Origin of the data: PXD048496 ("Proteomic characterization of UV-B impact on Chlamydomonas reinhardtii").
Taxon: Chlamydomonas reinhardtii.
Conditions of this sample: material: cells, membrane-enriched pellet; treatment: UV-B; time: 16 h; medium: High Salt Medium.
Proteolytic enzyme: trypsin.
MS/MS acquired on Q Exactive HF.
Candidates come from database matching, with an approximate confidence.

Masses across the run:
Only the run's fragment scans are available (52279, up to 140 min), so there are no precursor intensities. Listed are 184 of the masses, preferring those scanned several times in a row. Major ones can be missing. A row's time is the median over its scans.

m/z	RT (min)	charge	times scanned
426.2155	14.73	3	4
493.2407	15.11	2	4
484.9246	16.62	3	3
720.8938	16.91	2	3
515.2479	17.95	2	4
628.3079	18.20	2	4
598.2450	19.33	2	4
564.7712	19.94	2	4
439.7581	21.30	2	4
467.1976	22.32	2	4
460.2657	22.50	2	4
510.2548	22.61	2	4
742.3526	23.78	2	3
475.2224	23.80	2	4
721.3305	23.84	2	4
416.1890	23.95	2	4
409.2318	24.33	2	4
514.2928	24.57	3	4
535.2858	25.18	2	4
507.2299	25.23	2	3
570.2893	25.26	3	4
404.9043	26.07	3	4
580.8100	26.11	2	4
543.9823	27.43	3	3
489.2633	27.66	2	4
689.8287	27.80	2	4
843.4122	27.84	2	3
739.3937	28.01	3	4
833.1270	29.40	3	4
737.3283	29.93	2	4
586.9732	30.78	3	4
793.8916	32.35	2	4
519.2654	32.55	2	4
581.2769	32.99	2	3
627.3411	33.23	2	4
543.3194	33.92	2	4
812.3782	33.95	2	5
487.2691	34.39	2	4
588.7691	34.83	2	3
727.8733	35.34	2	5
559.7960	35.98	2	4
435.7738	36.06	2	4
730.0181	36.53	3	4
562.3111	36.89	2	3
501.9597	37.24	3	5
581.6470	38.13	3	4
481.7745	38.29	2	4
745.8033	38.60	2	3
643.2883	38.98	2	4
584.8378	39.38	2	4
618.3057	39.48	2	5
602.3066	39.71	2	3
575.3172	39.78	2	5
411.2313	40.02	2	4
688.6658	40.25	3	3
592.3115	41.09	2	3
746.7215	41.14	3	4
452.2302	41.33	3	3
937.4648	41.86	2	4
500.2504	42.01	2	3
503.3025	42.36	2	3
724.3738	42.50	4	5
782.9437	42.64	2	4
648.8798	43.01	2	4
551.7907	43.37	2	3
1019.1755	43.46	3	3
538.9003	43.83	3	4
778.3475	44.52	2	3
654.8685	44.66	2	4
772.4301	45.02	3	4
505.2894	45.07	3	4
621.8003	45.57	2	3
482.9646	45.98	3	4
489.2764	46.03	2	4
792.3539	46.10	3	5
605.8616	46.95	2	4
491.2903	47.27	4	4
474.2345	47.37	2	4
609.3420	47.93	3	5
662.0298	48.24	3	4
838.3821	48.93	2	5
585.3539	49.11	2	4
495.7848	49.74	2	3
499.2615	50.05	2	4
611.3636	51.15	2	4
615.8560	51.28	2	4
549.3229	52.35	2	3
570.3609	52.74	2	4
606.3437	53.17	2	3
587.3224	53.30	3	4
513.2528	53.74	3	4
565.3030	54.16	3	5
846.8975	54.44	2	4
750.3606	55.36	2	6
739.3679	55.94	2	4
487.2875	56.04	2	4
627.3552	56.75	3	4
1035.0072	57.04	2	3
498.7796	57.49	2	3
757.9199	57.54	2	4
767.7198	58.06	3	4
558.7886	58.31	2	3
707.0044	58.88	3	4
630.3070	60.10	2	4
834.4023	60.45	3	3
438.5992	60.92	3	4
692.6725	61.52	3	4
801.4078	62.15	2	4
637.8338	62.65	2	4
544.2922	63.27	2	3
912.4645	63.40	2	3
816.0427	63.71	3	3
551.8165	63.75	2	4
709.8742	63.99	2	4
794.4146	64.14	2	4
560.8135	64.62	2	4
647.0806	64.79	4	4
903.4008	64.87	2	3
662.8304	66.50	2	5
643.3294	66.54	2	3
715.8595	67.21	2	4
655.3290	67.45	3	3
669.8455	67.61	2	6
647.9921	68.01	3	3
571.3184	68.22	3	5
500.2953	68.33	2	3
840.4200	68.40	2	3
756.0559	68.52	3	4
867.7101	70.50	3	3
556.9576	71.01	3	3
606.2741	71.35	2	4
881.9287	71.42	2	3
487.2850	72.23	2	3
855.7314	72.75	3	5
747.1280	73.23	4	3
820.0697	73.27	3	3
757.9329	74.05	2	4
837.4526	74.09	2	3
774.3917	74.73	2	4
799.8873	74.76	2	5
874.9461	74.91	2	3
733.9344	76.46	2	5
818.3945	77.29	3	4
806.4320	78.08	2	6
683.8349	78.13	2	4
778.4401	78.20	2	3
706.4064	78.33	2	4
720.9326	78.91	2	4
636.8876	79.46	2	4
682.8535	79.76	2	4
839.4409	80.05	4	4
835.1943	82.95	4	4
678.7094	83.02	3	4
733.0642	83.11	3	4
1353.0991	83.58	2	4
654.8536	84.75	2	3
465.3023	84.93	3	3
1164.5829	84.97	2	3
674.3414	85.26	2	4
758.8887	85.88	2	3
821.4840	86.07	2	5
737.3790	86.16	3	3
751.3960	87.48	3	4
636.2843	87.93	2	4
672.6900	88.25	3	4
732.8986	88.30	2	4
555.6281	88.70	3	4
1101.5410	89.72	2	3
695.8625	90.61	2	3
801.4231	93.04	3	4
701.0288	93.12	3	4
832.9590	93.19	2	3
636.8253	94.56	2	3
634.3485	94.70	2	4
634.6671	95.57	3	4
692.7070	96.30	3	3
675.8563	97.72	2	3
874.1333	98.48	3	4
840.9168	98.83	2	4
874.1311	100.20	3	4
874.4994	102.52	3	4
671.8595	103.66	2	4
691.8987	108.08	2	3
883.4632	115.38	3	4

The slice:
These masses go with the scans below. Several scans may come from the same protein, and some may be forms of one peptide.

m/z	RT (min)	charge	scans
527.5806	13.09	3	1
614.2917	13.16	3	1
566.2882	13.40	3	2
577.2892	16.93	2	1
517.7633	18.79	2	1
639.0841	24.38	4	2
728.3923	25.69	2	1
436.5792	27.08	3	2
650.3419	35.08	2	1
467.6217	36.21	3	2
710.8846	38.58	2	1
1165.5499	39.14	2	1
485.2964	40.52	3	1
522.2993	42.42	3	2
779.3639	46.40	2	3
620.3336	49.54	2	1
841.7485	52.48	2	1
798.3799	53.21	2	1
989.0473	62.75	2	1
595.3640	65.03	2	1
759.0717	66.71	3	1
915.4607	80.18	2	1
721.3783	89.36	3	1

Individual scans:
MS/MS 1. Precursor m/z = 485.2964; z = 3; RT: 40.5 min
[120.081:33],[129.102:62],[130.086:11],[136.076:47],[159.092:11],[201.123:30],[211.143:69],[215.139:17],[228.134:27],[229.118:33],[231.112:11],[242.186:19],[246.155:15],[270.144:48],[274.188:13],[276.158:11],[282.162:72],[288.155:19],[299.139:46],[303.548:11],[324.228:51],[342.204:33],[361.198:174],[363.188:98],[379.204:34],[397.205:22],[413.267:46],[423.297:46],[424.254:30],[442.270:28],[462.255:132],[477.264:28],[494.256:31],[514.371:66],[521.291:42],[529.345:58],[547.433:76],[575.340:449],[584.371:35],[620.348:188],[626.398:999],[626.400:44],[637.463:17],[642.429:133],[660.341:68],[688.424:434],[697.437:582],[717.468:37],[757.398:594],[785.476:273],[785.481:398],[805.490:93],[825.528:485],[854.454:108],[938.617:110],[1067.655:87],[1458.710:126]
Fragment ions: 626.398 (y6+) | 697.437 (y7+) | 825.528 (y8+) | 938.617 (y9+) | 1067.655 (y10+) | 529.345 (y5+) | 270.144 (b3-H2O+) | 413.267 (y8++) | 342.204 (internal-LVE) | 288.155 (b3+) | 246.155 (y2+)
Putative IDs:
* SSLVEIKAPGIIAR (prob. 99%)
Protein: ATP synthase subunit alpha (atpA, Q96550)

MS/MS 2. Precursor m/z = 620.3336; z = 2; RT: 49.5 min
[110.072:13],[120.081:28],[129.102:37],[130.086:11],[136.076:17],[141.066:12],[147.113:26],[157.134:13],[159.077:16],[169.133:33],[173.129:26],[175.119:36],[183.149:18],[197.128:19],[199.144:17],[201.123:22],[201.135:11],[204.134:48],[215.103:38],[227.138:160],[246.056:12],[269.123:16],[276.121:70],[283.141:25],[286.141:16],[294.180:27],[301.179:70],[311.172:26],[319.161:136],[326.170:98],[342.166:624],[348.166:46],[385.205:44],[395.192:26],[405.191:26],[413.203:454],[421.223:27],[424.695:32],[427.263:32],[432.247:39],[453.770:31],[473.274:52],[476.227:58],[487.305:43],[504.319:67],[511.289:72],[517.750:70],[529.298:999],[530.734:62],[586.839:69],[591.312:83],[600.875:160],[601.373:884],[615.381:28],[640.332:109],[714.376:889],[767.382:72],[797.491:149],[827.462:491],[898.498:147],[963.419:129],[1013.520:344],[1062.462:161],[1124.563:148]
Fragment ions: 529.298 (y5+) | 714.376 (y7+) | 342.166 (b3+) | 827.462 (y8+) | 413.203 (b4+) | 1013.520 (y10+) | 227.138 (b2+) | 898.498 (y9+) | 319.161 (y3+) | 640.332 (y6-NH3+) | 326.170 (internal-PID) | 511.289 (y5-H2O+) | 204.134 (y2+) | 385.205 (a4+) | 432.247 (y4+) | 215.103 (internal-VD) | 129.102 (y1-H2O+) | 147.113 (y1+) | 395.192 (b4-H2O+) | 283.141 (internal-GQP) | 199.144 (a2+) | 286.141 (internal-VDA) | 130.086 (y1-NH3+)
Putative IDs:
* [Formyl]-VVDALGQPIDGK (prob. 90%)
Protein: ATP synthase subunit alpha (atpA, Q96550)

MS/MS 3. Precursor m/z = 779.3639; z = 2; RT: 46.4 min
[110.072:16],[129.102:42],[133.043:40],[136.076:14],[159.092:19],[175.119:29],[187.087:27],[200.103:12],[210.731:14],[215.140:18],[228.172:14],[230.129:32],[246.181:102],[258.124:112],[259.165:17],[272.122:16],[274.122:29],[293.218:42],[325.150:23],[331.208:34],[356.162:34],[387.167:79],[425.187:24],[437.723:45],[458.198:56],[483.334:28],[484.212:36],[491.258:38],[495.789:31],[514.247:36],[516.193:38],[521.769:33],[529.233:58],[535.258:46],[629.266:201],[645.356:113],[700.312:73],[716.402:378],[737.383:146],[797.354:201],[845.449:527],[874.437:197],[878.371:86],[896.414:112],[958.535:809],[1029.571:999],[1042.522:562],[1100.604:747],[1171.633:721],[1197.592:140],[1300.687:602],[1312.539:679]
Fragment ions: 1312.539 (b12+) | 1042.522 (y10+) | 874.437 (y8+) | 737.383 (y7+) | 246.181 (y2+) | 878.371 (b8+) | 535.258 (internal-PAHGTA) | 437.723 (y8++) | 129.102 (y1-H2O+) | 133.043 (imm. C(cam)) | 516.193 (b4+) | 356.162 (b3+) | 521.769 (y10++) | 110.072 (imm. H) | 228.172 (y2-H2O+)
Putative IDs:
* C[Pyro-carbamidomethyl]VIC[Carbamidomethyl]PAHGTAFDVK (prob. 40%)
Protein: Uncharacterized protein (CHLRE_02g093650v5, A8I9I9), if the peptide is right

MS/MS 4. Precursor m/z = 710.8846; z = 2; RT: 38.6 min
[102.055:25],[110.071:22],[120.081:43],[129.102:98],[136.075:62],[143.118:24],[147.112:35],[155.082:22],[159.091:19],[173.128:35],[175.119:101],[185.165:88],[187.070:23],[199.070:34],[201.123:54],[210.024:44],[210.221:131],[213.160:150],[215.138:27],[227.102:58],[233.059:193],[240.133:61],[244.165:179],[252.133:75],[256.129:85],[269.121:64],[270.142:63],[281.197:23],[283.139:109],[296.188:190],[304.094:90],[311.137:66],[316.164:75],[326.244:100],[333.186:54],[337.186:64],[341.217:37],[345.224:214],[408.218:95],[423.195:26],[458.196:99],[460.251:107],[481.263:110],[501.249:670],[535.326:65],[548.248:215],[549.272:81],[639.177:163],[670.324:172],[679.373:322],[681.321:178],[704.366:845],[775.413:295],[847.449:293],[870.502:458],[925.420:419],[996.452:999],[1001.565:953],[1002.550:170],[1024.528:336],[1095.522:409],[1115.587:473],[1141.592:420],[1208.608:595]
Fragment ions: 996.452 (y8+) | 1208.608 (y10+) | 925.420 (y7+) | 1095.522 (y9+) | 345.224 (y3+) | 213.160 (b2+) | 175.119 (y1+) | 326.244 (b3+) | 185.165 (a2+) | 136.075 (imm. Y) | 102.055 (imm. E)
Putative IDs:
* VLLVAC[Carbamidomethyl]QYEVAR (prob. 99%)
Protein: Uncharacterized protein (CHLRE_01g037650v5, A0A2K3E7B0)

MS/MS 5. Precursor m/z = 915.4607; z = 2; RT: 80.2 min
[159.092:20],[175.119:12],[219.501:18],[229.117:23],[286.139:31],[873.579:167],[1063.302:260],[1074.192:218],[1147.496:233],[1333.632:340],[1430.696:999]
Fragment ions: 1430.696 (y12+) | 1333.632 (y11+) | 286.139 (b3+) | 229.117 (b2+) | 175.119 (y1+)
Putative IDs:
* EVGLPFTAYYAVDEVR at M+1 (prob. 90%)
Protein: Uncharacterized protein (CHLRE_06g278256v5, A8J8V5)

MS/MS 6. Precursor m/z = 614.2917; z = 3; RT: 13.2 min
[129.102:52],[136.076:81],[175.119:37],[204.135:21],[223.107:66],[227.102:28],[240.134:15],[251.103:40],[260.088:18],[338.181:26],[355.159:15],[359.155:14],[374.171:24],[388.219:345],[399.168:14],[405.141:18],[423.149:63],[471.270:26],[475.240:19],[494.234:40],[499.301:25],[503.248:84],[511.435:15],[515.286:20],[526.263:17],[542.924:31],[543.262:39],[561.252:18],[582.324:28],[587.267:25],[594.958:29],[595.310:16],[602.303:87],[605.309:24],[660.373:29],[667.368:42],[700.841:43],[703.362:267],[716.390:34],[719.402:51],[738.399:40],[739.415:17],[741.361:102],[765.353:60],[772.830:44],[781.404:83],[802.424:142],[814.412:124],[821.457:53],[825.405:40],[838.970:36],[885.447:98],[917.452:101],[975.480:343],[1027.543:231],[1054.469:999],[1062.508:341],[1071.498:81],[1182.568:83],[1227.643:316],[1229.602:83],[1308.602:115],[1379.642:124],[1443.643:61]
Fragment ions: 1054.469 (y8+) | 1182.568 (y9+) | 136.076 (imm. Y) | 765.353 (y12++) | 700.841 (y11++) | 543.262 (y13+++ M+1) | 175.119 (y1+) | 542.924 (y13+++) | 338.181 (y2+) | 374.171 (internal-PEF) | 475.240 (y3+)
Putative IDs:
* [Acetyl]-ATPEFAKPSEEHHYR (prob. 99%)
Protein: Ysc84 actin-binding domain-containing protein (CHLRE_06g264050v5, A8HX11)
Another precursor seems to contribute: YSGDVTVDPSGK (2+), giving 204.135 (y2+) | 251.103 (b2+) | 388.219 (y4+) | 423.149 (b4+) | 503.248 (y5+) | 703.362 (y7+) | 802.424 (y8+) | 917.452 (y9+)

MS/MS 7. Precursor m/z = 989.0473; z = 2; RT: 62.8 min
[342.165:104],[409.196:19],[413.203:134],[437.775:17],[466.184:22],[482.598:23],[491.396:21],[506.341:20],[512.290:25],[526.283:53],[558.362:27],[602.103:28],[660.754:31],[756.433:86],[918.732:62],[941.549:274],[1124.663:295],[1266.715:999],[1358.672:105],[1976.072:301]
Fragment ions: 1266.715 (y12+) | 941.549 (y9+) | 413.203 (b4+) | 342.165 (b3+) | 756.433 (y7+) | 526.283 (b5+)
Putative IDs:
* [Formyl]-VVDALGQPIDGKGPLTNVR (prob. 40%)
Protein: ATP synthase subunit alpha (atpA, Q96550), if the peptide is right

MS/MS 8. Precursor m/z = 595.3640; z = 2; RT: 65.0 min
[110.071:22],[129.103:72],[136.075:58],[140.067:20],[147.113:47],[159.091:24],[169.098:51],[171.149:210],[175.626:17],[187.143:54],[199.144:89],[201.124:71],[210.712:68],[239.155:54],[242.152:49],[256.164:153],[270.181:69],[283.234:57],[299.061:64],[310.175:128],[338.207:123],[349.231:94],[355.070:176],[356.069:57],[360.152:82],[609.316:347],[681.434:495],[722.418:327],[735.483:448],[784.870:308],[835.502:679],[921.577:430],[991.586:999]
Fragment ions: 991.586 (y9+) | 835.502 (y7+) | 609.316 (y5+) | 722.418 (y6+) | 171.149 (a2+) | 256.164 (b3+) | 310.175 (y2+) | 199.144 (b2+) | 129.103 (y1-H2O+) | 270.181 (internal-GVL) | 136.075 (imm. Y) | 147.113 (y1+)
Putative IDs:
* VVGVLLGELYK (prob. 99%)
Protein: Uncharacterized protein (CHLRE_06g278256v5, A8J8V5)

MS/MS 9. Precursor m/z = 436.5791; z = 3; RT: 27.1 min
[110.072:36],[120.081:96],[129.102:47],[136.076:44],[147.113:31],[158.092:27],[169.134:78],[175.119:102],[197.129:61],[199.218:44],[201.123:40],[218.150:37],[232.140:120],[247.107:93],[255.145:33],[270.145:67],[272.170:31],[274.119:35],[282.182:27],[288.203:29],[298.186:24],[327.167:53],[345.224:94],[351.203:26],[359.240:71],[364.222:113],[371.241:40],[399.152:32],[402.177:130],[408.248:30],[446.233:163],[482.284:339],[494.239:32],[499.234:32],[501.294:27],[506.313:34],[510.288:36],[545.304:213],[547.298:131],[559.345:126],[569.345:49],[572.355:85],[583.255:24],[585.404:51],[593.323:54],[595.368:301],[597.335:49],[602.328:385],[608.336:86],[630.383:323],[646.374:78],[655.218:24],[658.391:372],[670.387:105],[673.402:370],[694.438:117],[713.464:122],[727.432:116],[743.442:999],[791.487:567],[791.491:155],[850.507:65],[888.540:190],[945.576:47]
Fragment ions: 791.487 (y7+) | 482.284 (y4+) | 595.368 (y5+) | 888.540 (y8+) | 402.177 (b3-H2O+) | 232.140 (y2+) | 694.438 (y6+) | 175.119 (y1+) | 345.224 (y3+) | 136.076 (imm. Y) | 110.072 (imm. H) | 274.119 (b2-H2O+) | 499.234 (b4-H2O+) | 158.092 (y1-NH3+) | 298.186 (y5++)
Putative IDs:
* QYQPPVIHLGR (prob. 99%)
Protein: ATP synthase subunit alpha (atpA, Q96550)

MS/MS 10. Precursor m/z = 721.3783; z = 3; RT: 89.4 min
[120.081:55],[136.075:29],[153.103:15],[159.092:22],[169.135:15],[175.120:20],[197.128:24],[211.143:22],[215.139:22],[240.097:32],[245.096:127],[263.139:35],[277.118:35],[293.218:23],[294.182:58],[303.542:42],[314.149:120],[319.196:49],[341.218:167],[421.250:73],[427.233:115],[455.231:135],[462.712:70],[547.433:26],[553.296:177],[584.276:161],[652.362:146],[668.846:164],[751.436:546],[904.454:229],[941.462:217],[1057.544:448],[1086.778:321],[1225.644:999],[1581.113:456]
Fragment ions: 751.436 (y7+) | 941.462 (b8+) | 553.296 (y5+) | 584.276 (internal-PM[Oxidation]PIE) | 652.362 (y6+) | 455.231 (b4+) | 427.233 (a4+) | 120.081 (imm. F) | 319.196 (y3+) | 136.075 (imm. Y)
Putative IDs:
* [Gln->pyro-Glu]-QFVPM[Oxidation]PIEQQTIVVYAATK (prob. 90%)
Protein: ATP synthase subunit alpha (atpA, Q96550)

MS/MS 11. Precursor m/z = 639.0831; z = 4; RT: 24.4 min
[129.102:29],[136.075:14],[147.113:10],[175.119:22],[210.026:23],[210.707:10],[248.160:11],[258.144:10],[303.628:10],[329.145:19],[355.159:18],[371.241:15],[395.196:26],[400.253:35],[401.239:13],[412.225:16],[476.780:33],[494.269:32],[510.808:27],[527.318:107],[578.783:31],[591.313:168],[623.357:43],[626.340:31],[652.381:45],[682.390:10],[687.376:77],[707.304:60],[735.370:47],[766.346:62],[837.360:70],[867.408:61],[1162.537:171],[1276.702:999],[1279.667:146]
Fragment ions: 1162.537 (y10-H2O+) | 591.313 (y5+) | 527.318 (y5-CH4SO+) | 687.376 (b13++) | 623.357 (b12++) | 400.253 (b4+) | 494.269 (y4+) | 626.340 (b6+) | 129.102 (y1-H2O+) | 395.196 (y3+) | 248.160 (y2+) | 147.113 (y1+)
Putative IDs:
* GKITPEINAHLAQQM[Oxidation]SNLPVM[Oxidation]TK (prob. 90%)
Protein: ATP synthase subunit alpha (atpA, Q96550)

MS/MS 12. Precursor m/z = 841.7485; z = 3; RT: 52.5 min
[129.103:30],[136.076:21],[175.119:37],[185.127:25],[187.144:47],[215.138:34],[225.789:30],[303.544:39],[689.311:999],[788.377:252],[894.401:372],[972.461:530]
Fragment ions: 689.311 (y6+) | 972.461 (y9+) | 788.377 (y7+) | 187.144 (a2+) | 215.138 (b2+) | 129.103 (y1-H2O+) | 185.127 (internal-AL) | 136.076 (imm. Y)
Putative IDs:
* TIYTLQALSTGSGDAAPSVPTDDNK at M+1 (prob. 60%)
Protein: Mitochondrial carrier protein (CHLRE_02g094250v5, A0A2K3E1H9), if the peptide is right

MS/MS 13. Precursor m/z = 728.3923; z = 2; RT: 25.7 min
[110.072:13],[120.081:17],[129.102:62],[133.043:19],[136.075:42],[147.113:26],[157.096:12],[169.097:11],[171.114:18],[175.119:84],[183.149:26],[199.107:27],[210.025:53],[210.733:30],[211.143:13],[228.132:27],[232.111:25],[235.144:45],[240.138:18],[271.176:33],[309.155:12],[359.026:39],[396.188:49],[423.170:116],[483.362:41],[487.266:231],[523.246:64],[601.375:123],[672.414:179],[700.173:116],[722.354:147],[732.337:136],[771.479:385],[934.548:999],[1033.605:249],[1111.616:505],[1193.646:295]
Fragment ions: 934.548 (y8+) | 771.479 (y7+) | 1193.646 (y10+) | 1033.605 (y9+) | 672.414 (y6+) | 601.375 (y5+) | 423.170 (b3+) | 175.119 (y1+) | 235.144 (a2+) | 136.075 (imm. Y) | 133.043 (imm. C(cam)) | 171.114 (internal-VA)
Putative IDs:
* VYC[Carbamidomethyl]VYVAIGQKR (prob. 99%)
Protein: ATP synthase subunit alpha (atpA, Q96550)

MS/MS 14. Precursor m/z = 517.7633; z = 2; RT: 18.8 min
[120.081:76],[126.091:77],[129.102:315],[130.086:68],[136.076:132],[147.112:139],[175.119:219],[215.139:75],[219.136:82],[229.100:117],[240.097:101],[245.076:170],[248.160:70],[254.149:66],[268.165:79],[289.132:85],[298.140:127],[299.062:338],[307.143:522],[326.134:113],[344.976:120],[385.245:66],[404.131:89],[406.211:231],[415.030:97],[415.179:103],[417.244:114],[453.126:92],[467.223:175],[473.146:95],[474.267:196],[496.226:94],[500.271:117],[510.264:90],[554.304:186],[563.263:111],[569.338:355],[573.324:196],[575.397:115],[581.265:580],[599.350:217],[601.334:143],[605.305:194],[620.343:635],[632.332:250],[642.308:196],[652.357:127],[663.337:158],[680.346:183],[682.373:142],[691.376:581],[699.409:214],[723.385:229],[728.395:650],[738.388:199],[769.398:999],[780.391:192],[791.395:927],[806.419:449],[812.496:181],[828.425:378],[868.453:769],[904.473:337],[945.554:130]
Fragment ions: 620.343 (y5+) | 691.376 (y6+) | 307.143 (y2+) | 129.102 (y1-H2O+) | 406.211 (y3+) | 245.076 (b2+) | 147.112 (y1+) | 326.134 (b3-H2O+) | 415.179 (b4+) | 289.132 (y2-H2O+) | 130.086 (y1-NH3+) | 385.245 (internal-VATL)
Putative IDs:
* EDVATLVC[Carbamidomethyl]K (prob. 99%)
Protein: NAD(P)-binding domain-containing protein (CHLRE_06g300700v5, A0A2K3DR14)

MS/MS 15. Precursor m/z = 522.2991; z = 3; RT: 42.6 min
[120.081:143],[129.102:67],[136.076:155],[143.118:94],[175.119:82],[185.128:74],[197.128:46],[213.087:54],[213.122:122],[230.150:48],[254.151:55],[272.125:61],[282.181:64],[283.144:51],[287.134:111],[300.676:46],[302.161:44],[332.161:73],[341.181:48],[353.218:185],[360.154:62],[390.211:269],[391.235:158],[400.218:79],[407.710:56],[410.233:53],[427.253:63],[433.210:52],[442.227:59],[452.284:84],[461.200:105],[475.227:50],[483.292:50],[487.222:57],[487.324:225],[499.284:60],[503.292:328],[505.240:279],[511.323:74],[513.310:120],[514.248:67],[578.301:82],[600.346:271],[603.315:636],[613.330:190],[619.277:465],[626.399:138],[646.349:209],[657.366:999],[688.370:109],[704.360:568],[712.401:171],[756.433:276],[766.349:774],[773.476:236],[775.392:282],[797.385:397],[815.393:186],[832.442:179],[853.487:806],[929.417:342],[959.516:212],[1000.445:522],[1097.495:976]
Fragment ions: 657.366 (y7+) | 853.487 (y9+) | 503.292 (y5+) | 756.433 (y8+) | 600.346 (y6+) | 613.330 (b6+) | 353.218 (internal-VPVG) | 712.401 (b7+) | 287.134 (b3+) | 175.119 (y1+) | 400.218 (b4+) | 499.284 (b5+) | 254.151 (internal-PVG) | 300.676 (y6++)
Putative IDs:
* TGQIVNVPVGPGTLGR (prob. 99%)
Protein: ATP synthase subunit alpha (atpA, Q96550)

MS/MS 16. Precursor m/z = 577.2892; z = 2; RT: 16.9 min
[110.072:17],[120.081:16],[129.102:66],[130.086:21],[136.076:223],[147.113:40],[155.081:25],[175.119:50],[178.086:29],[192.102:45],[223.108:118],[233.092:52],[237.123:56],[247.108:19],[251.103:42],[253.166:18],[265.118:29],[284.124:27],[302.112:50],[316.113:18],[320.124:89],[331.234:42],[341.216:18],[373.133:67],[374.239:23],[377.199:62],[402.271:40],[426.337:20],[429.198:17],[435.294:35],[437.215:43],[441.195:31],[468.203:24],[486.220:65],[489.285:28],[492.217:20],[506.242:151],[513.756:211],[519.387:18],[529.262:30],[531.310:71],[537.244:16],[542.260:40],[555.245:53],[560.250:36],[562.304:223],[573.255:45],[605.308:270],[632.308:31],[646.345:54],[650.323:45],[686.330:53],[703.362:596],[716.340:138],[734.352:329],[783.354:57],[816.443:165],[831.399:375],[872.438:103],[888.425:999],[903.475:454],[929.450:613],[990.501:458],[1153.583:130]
Fragment ions: 703.362 (y7+) | 990.501 (y10+) | 903.475 (y9+) | 136.076 (imm. Y) | 816.443 (y8+) | 223.108 (a2+) | 320.124 (b3-H2O+) | 531.310 (y5+) | 373.133 (internal-GDEA) | 129.102 (y1-H2O+) | 646.345 (y6+) | 686.330 (y7-NH3+) | 233.092 (b2-H2O+) | 251.103 (b2+) | 331.234 (y3+) | 147.113 (y1+) | 402.271 (y4+) | 130.086 (y1-NH3+) | 316.113 (internal-DEA) | 429.198 (internal-DEAL)
Putative IDs:
* YSSLGDEALAK (prob. 99%)
Protein: Ysc84 actin-binding domain-containing protein (CHLRE_06g264050v5, A8HX11)
Another precursor seems to contribute: YTGPEVEAMR (2+), giving 175.119 (y1+) | 265.118 (b2+) | 377.199 (y3+) | 506.242 (y4+) | 605.308 (y5+) | 734.352 (y6+) | 831.399 (y7+) | 888.425 (y8+)

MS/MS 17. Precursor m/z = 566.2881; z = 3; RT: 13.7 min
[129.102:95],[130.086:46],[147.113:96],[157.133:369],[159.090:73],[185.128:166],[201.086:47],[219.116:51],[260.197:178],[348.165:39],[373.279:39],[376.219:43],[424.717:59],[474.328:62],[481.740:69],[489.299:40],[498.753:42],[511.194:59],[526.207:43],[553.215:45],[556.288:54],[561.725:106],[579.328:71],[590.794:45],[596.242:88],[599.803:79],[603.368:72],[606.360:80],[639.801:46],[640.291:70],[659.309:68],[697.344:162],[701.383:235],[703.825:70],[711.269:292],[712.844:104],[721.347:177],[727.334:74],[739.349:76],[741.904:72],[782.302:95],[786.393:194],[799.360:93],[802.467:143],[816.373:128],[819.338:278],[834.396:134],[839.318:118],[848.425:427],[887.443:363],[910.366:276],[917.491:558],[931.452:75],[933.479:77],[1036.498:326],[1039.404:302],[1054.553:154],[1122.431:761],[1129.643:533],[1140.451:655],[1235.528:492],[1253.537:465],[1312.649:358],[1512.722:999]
Fragment ions: 1512.722 (y14+) | 917.491 (y8+) | 157.133 (a2+) | 1312.649 (y12+) | 260.197 (y2+) | 721.347 (y13++) | 185.128 (b2+) | 1054.553 (y9+) | 802.467 (y7+) | 712.844 (y13-NH3++) | 147.113 (y1+) | 129.102 (y1-H2O+) | 599.803 (y11++) | 603.368 (y5+) | 474.328 (y4+) | 556.288 (y10++) | 130.086 (y1-NH3+) | 590.794 (y11-H2O++) | 373.279 (y3+)
Putative IDs:
* ALAENSGHDAQETIIK (prob. 99%)
Protein: Uncharacterized protein (CHLRE_09g397200v5, A0A2K3DD34)
Another precursor seems to contribute: M[Oxidation]VGEPDIAGTK (2+), giving 376.219 (y4+) | 489.299 (y5+) | 701.383 (y7+) | 887.443 (y9+)

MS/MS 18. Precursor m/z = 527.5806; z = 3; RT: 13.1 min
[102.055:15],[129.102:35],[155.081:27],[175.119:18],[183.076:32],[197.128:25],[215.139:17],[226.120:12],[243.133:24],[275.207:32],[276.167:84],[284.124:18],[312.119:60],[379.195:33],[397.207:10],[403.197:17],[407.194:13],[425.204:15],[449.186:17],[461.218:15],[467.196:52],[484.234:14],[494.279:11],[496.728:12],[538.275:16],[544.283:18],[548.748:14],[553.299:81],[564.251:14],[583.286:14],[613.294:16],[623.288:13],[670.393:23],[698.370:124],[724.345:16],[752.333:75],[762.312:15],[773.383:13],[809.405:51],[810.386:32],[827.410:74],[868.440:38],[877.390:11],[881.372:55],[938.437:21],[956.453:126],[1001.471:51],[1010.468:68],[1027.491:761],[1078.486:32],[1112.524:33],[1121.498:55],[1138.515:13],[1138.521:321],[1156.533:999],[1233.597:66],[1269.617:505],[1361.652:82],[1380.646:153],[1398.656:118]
Fragment ions: 1156.533 (y9+) | 1027.491 (y8+) | 1269.617 (y10+) | 1138.521 (y9-H2O+) | 1380.646 (y11-H2O+) | 956.453 (y7+) | 698.370 (y5+) | 1398.656 (y11+) | 276.167 (y2+) | 827.410 (y6+) | 1010.468 (y8-NH3+) | 312.119 (b3+) | 809.405 (y6-H2O+) | 183.076 (b2+) | 810.386 (y6-NH3+) | 155.081 (a2+) | 243.133 (internal-EL) | 938.437 (y7-H2O+) | 284.124 (a3+) | 175.119 (y1+) | 544.283 (y4-NH3+) | 215.139 (internal-EL-CO) | 102.055 (imm. E) | 425.204 (b4+) | 407.194 (b4-H2O+) | 397.207 (a4+)
Putative IDs:
* [Gln->pyro-Glu]-QAELEAEEHRETR (prob. 99%)
Protein: Mitochondrial carrier protein (CHLRE_02g094250v5, A0A2K3E1H9)

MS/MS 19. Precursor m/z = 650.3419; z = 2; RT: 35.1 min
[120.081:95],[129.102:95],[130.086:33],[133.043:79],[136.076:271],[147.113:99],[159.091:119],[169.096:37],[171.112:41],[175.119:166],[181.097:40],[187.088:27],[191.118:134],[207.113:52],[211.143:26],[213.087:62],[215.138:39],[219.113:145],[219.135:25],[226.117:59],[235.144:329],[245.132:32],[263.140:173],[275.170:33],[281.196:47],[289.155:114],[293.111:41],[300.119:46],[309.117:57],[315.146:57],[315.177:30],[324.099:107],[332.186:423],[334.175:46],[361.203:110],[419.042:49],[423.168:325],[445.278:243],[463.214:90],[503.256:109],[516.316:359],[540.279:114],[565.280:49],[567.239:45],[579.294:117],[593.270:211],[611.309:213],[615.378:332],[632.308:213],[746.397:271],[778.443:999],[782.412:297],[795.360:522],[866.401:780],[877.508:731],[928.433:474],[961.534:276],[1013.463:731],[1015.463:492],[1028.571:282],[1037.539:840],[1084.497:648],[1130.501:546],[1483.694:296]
Relative to scan 13, the neutral mass is about 156.10 Da lighter. Recurring here: scan 13's b3+. Shifted by that mass: scan 13's y5+ to 445.278 (y4+ here), y6+ to 516.316 (y5+ here), y7+ to 615.378 (y6+ here), y8+ to 778.443 (y7+ here), y9+ to 877.508 (y8+ here).
Fragment ions: 778.443 (y7+) | 1037.539 (y9+) | 877.508 (y8+) | 516.316 (y5+) | 615.378 (y6+) | 235.144 (a2+) | 423.168 (b3+) | 136.076 (imm. Y) | 445.278 (y4+) | 263.140 (b2+) | 147.113 (y1+) | 129.102 (y1-H2O+) | 133.043 (imm. C(cam)) | 334.175 (internal-YVA) | 130.086 (y1-NH3+) | 275.170 (y2+) | 245.132 (b2-H2O+)
Putative IDs:
* VYC[Carbamidomethyl]VYVAIGQK (prob. 99%)
Protein: ATP synthase subunit alpha (atpA, Q96550)

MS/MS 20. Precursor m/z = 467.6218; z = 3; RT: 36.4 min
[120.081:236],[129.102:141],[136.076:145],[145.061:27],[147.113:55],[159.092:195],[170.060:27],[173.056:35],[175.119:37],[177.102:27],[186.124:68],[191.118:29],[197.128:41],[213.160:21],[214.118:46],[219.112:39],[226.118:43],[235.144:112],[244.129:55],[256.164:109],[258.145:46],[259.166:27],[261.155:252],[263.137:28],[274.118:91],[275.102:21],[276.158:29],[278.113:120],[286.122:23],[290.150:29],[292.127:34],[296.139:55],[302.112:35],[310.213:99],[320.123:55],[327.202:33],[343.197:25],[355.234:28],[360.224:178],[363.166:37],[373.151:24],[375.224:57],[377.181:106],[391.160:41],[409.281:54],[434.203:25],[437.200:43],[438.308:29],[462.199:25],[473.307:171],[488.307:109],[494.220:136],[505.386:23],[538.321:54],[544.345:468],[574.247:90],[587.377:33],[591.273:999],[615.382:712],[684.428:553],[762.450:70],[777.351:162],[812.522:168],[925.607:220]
Fragment ions: 684.428 (y6+) | 925.607 (y8+) | 812.522 (y7+) | 136.076 (imm. Y) | 129.102 (y1-H2O+) | 235.144 (a2+) | 488.307 (y4+) | 377.181 (b3+) | 310.213 (internal-PVL) | 375.224 (y3+) | 147.113 (y1+) | 538.321 (internal-PVLVE) | 409.281 (internal-PVLV) | 258.145 (y2-H2O+) | 587.377 (y5+) | 327.202 (internal-NVL) | 276.158 (y2+) | 438.308 (internal-VLKP) | 263.137 (b2+)
Putative IDs:
* VYNVLKPVLVEK (prob. 99%)
Protein: NAD(P)-binding domain-containing protein (CHLRE_06g300700v5, A0A2K3DR14)
Another precursor seems to contribute: GVWPGMMR (2+), giving 175.119 (y1+) | 437.200 (y3+) | 494.220 (y4+) | 591.273 (y5+) | 777.351 (y6+)

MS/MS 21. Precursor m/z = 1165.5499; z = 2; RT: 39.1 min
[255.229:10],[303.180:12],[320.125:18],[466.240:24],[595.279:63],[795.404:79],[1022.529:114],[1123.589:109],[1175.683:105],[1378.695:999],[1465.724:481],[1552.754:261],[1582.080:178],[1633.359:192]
Fragment ions: 1378.695 (y13+) | 1465.724 (y14+) | 1552.754 (y15+) | 1022.529 (y9+) | 1123.589 (y10+) | 795.404 (y6+) | 595.279 (y4+) | 466.240 (y3+) | 320.125 (internal-FGD) | 303.180 (y2+)
Putative IDs:
* LFGDASDASSPASTGAVTVEYQR at M+1 (prob. 90%)
Protein: Uncharacterized protein (CHLRE_06g251150v5, A8HYP8)

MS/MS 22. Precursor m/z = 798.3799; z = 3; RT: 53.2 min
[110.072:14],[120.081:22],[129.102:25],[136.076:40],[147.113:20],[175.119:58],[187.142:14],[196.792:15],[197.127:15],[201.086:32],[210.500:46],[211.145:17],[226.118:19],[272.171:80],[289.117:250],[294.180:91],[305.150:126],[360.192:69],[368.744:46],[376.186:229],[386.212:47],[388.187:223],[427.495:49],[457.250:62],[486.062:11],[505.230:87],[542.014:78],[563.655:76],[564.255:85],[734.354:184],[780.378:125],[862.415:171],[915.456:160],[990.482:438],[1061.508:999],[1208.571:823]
Fragment ions: none made
Putative IDs: no peptide assigned

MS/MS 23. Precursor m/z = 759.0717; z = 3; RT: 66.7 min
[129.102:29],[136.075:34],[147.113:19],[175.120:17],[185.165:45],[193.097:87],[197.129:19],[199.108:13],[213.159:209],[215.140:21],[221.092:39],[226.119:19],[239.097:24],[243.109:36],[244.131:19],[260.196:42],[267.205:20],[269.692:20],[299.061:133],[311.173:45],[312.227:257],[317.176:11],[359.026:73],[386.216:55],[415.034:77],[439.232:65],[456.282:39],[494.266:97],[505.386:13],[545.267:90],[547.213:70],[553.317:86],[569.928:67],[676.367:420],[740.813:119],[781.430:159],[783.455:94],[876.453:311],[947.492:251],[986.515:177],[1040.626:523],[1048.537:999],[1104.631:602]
Fragment ions: 1048.537 (y9+) | 676.367 (b6+) | 876.453 (y7+) | 947.492 (y8+) | 213.159 (internal-VI) | 986.515 (b9+) | 193.097 (a2+) | 439.232 (internal-PVNQ) | 311.173 (internal-PVN) | 185.165 (internal-VI-CO) | 260.196 (y2+) | 221.092 (b2+) | 456.282 (internal-LDKV) | 243.109 (internal-NQ) | 136.075 (imm. Y) | 129.102 (y1-H2O+) | 215.140 (internal-IT) | 147.113 (y1+) | 197.129 (internal-VP) | 244.131 (internal-DK)
Putative IDs:
* GYLDKVPVNQITAC[Carbamidomethyl]EDVILK (prob. 90%)
Protein: ATP synthase subunit alpha (atpA, Q96550)

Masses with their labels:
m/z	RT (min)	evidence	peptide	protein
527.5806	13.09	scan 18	[Gln->pyro-Glu]-QAELEAEEHRETR	Mitochondrial carrier protein (A0A2K3E1H9)
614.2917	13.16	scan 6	[Acetyl]-ATPEFAKPSEEHHYR	Ysc84 actin-binding domain-containing protein (A8HX11)
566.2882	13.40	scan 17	ALAENSGHDAQETIIK	Uncharacterized protein (A0A2K3DD34)
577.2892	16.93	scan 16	YSSLGDEALAK	Ysc84 actin-binding domain-containing protein (A8HX11)
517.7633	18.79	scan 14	EDVATLVC[Carbamidomethyl]K	NAD(P)-binding domain-containing protein (A0A2K3DR14)
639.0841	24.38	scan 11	GKITPEINAHLAQQM[Oxidation]SNLPVM[Oxidation]TK	atpA
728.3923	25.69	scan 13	VYC[Carbamidomethyl]VYVAIGQKR	atpA
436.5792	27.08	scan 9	QYQPPVIHLGR	atpA
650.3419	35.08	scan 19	VYC[Carbamidomethyl]VYVAIGQK	atpA
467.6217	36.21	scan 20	VYNVLKPVLVEK	NAD(P)-binding domain-containing protein (A0A2K3DR14)
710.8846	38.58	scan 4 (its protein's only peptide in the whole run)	VLLVAC[Carbamidomethyl]QYEVAR	Uncharacterized protein (A0A2K3E7B0) (rests on one peptide)
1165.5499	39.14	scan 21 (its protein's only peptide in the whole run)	LFGDASDASSPASTGAVTVEYQR at M+1	Uncharacterized protein (A8HYP8) (rests on one peptide)
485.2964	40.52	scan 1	SSLVEIKAPGIIAR	atpA
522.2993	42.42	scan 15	TGQIVNVPVGPGTLGR	atpA
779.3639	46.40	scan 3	C[Pyro-carbamidomethyl]VIC[Carbamidomethyl]PAHGTAFDVK (only a guess)	Uncharacterized protein (A8I9I9), if the peptide is right
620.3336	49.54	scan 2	[Formyl]-VVDALGQPIDGK	atpA
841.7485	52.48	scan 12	TIYTLQALSTGSGDAAPSVPTDDNK at M+1 (uncertain)	Mitochondrial carrier protein (A0A2K3E1H9), if the peptide is right
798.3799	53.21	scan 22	not assigned	-
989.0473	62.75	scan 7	[Formyl]-VVDALGQPIDGKGPLTNVR (only a guess)	atpA, if the peptide is right
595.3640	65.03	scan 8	VVGVLLGELYK	Uncharacterized protein (A8J8V5)
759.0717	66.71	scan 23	GYLDKVPVNQITAC[Carbamidomethyl]EDVILK	atpA
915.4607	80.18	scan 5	EVGLPFTAYYAVDEVR at M+1	Uncharacterized protein (A8J8V5)
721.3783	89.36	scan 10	[Gln->pyro-Glu]-QFVPM[Oxidation]PIEQQTIVVYAATK	atpA

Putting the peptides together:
- Scans 1, 2, 9, 10, 11, 13, 15, 19 and 23: 9 peptides of ATP synthase subunit alpha (atpA, Q96550). These scans cover residues 83-93, 154-181, 189-202, 262-273, 495-533 and 547-569 of its 569 residues. Scan 7 may belong here too.
- Scans 5 and 8: 2 peptides of Uncharacterized protein (CHLRE_06g278256v5, A8J8V5). These scans cover residues 33-43 and 128-143 of its 330 residues.
- Scans 6 and 16: 2 peptides of Ysc84 actin-binding domain-containing protein (CHLRE_06g264050v5, A8HX11). These scans cover residues 2-16 and 22-32 of its 251 residues.
- Scans 14 and 20: 2 peptides of NAD(P)-binding domain-containing protein (CHLRE_06g300700v5, A0A2K3DR14). These scans cover residues 171-182 and 232-240 of its 271 residues.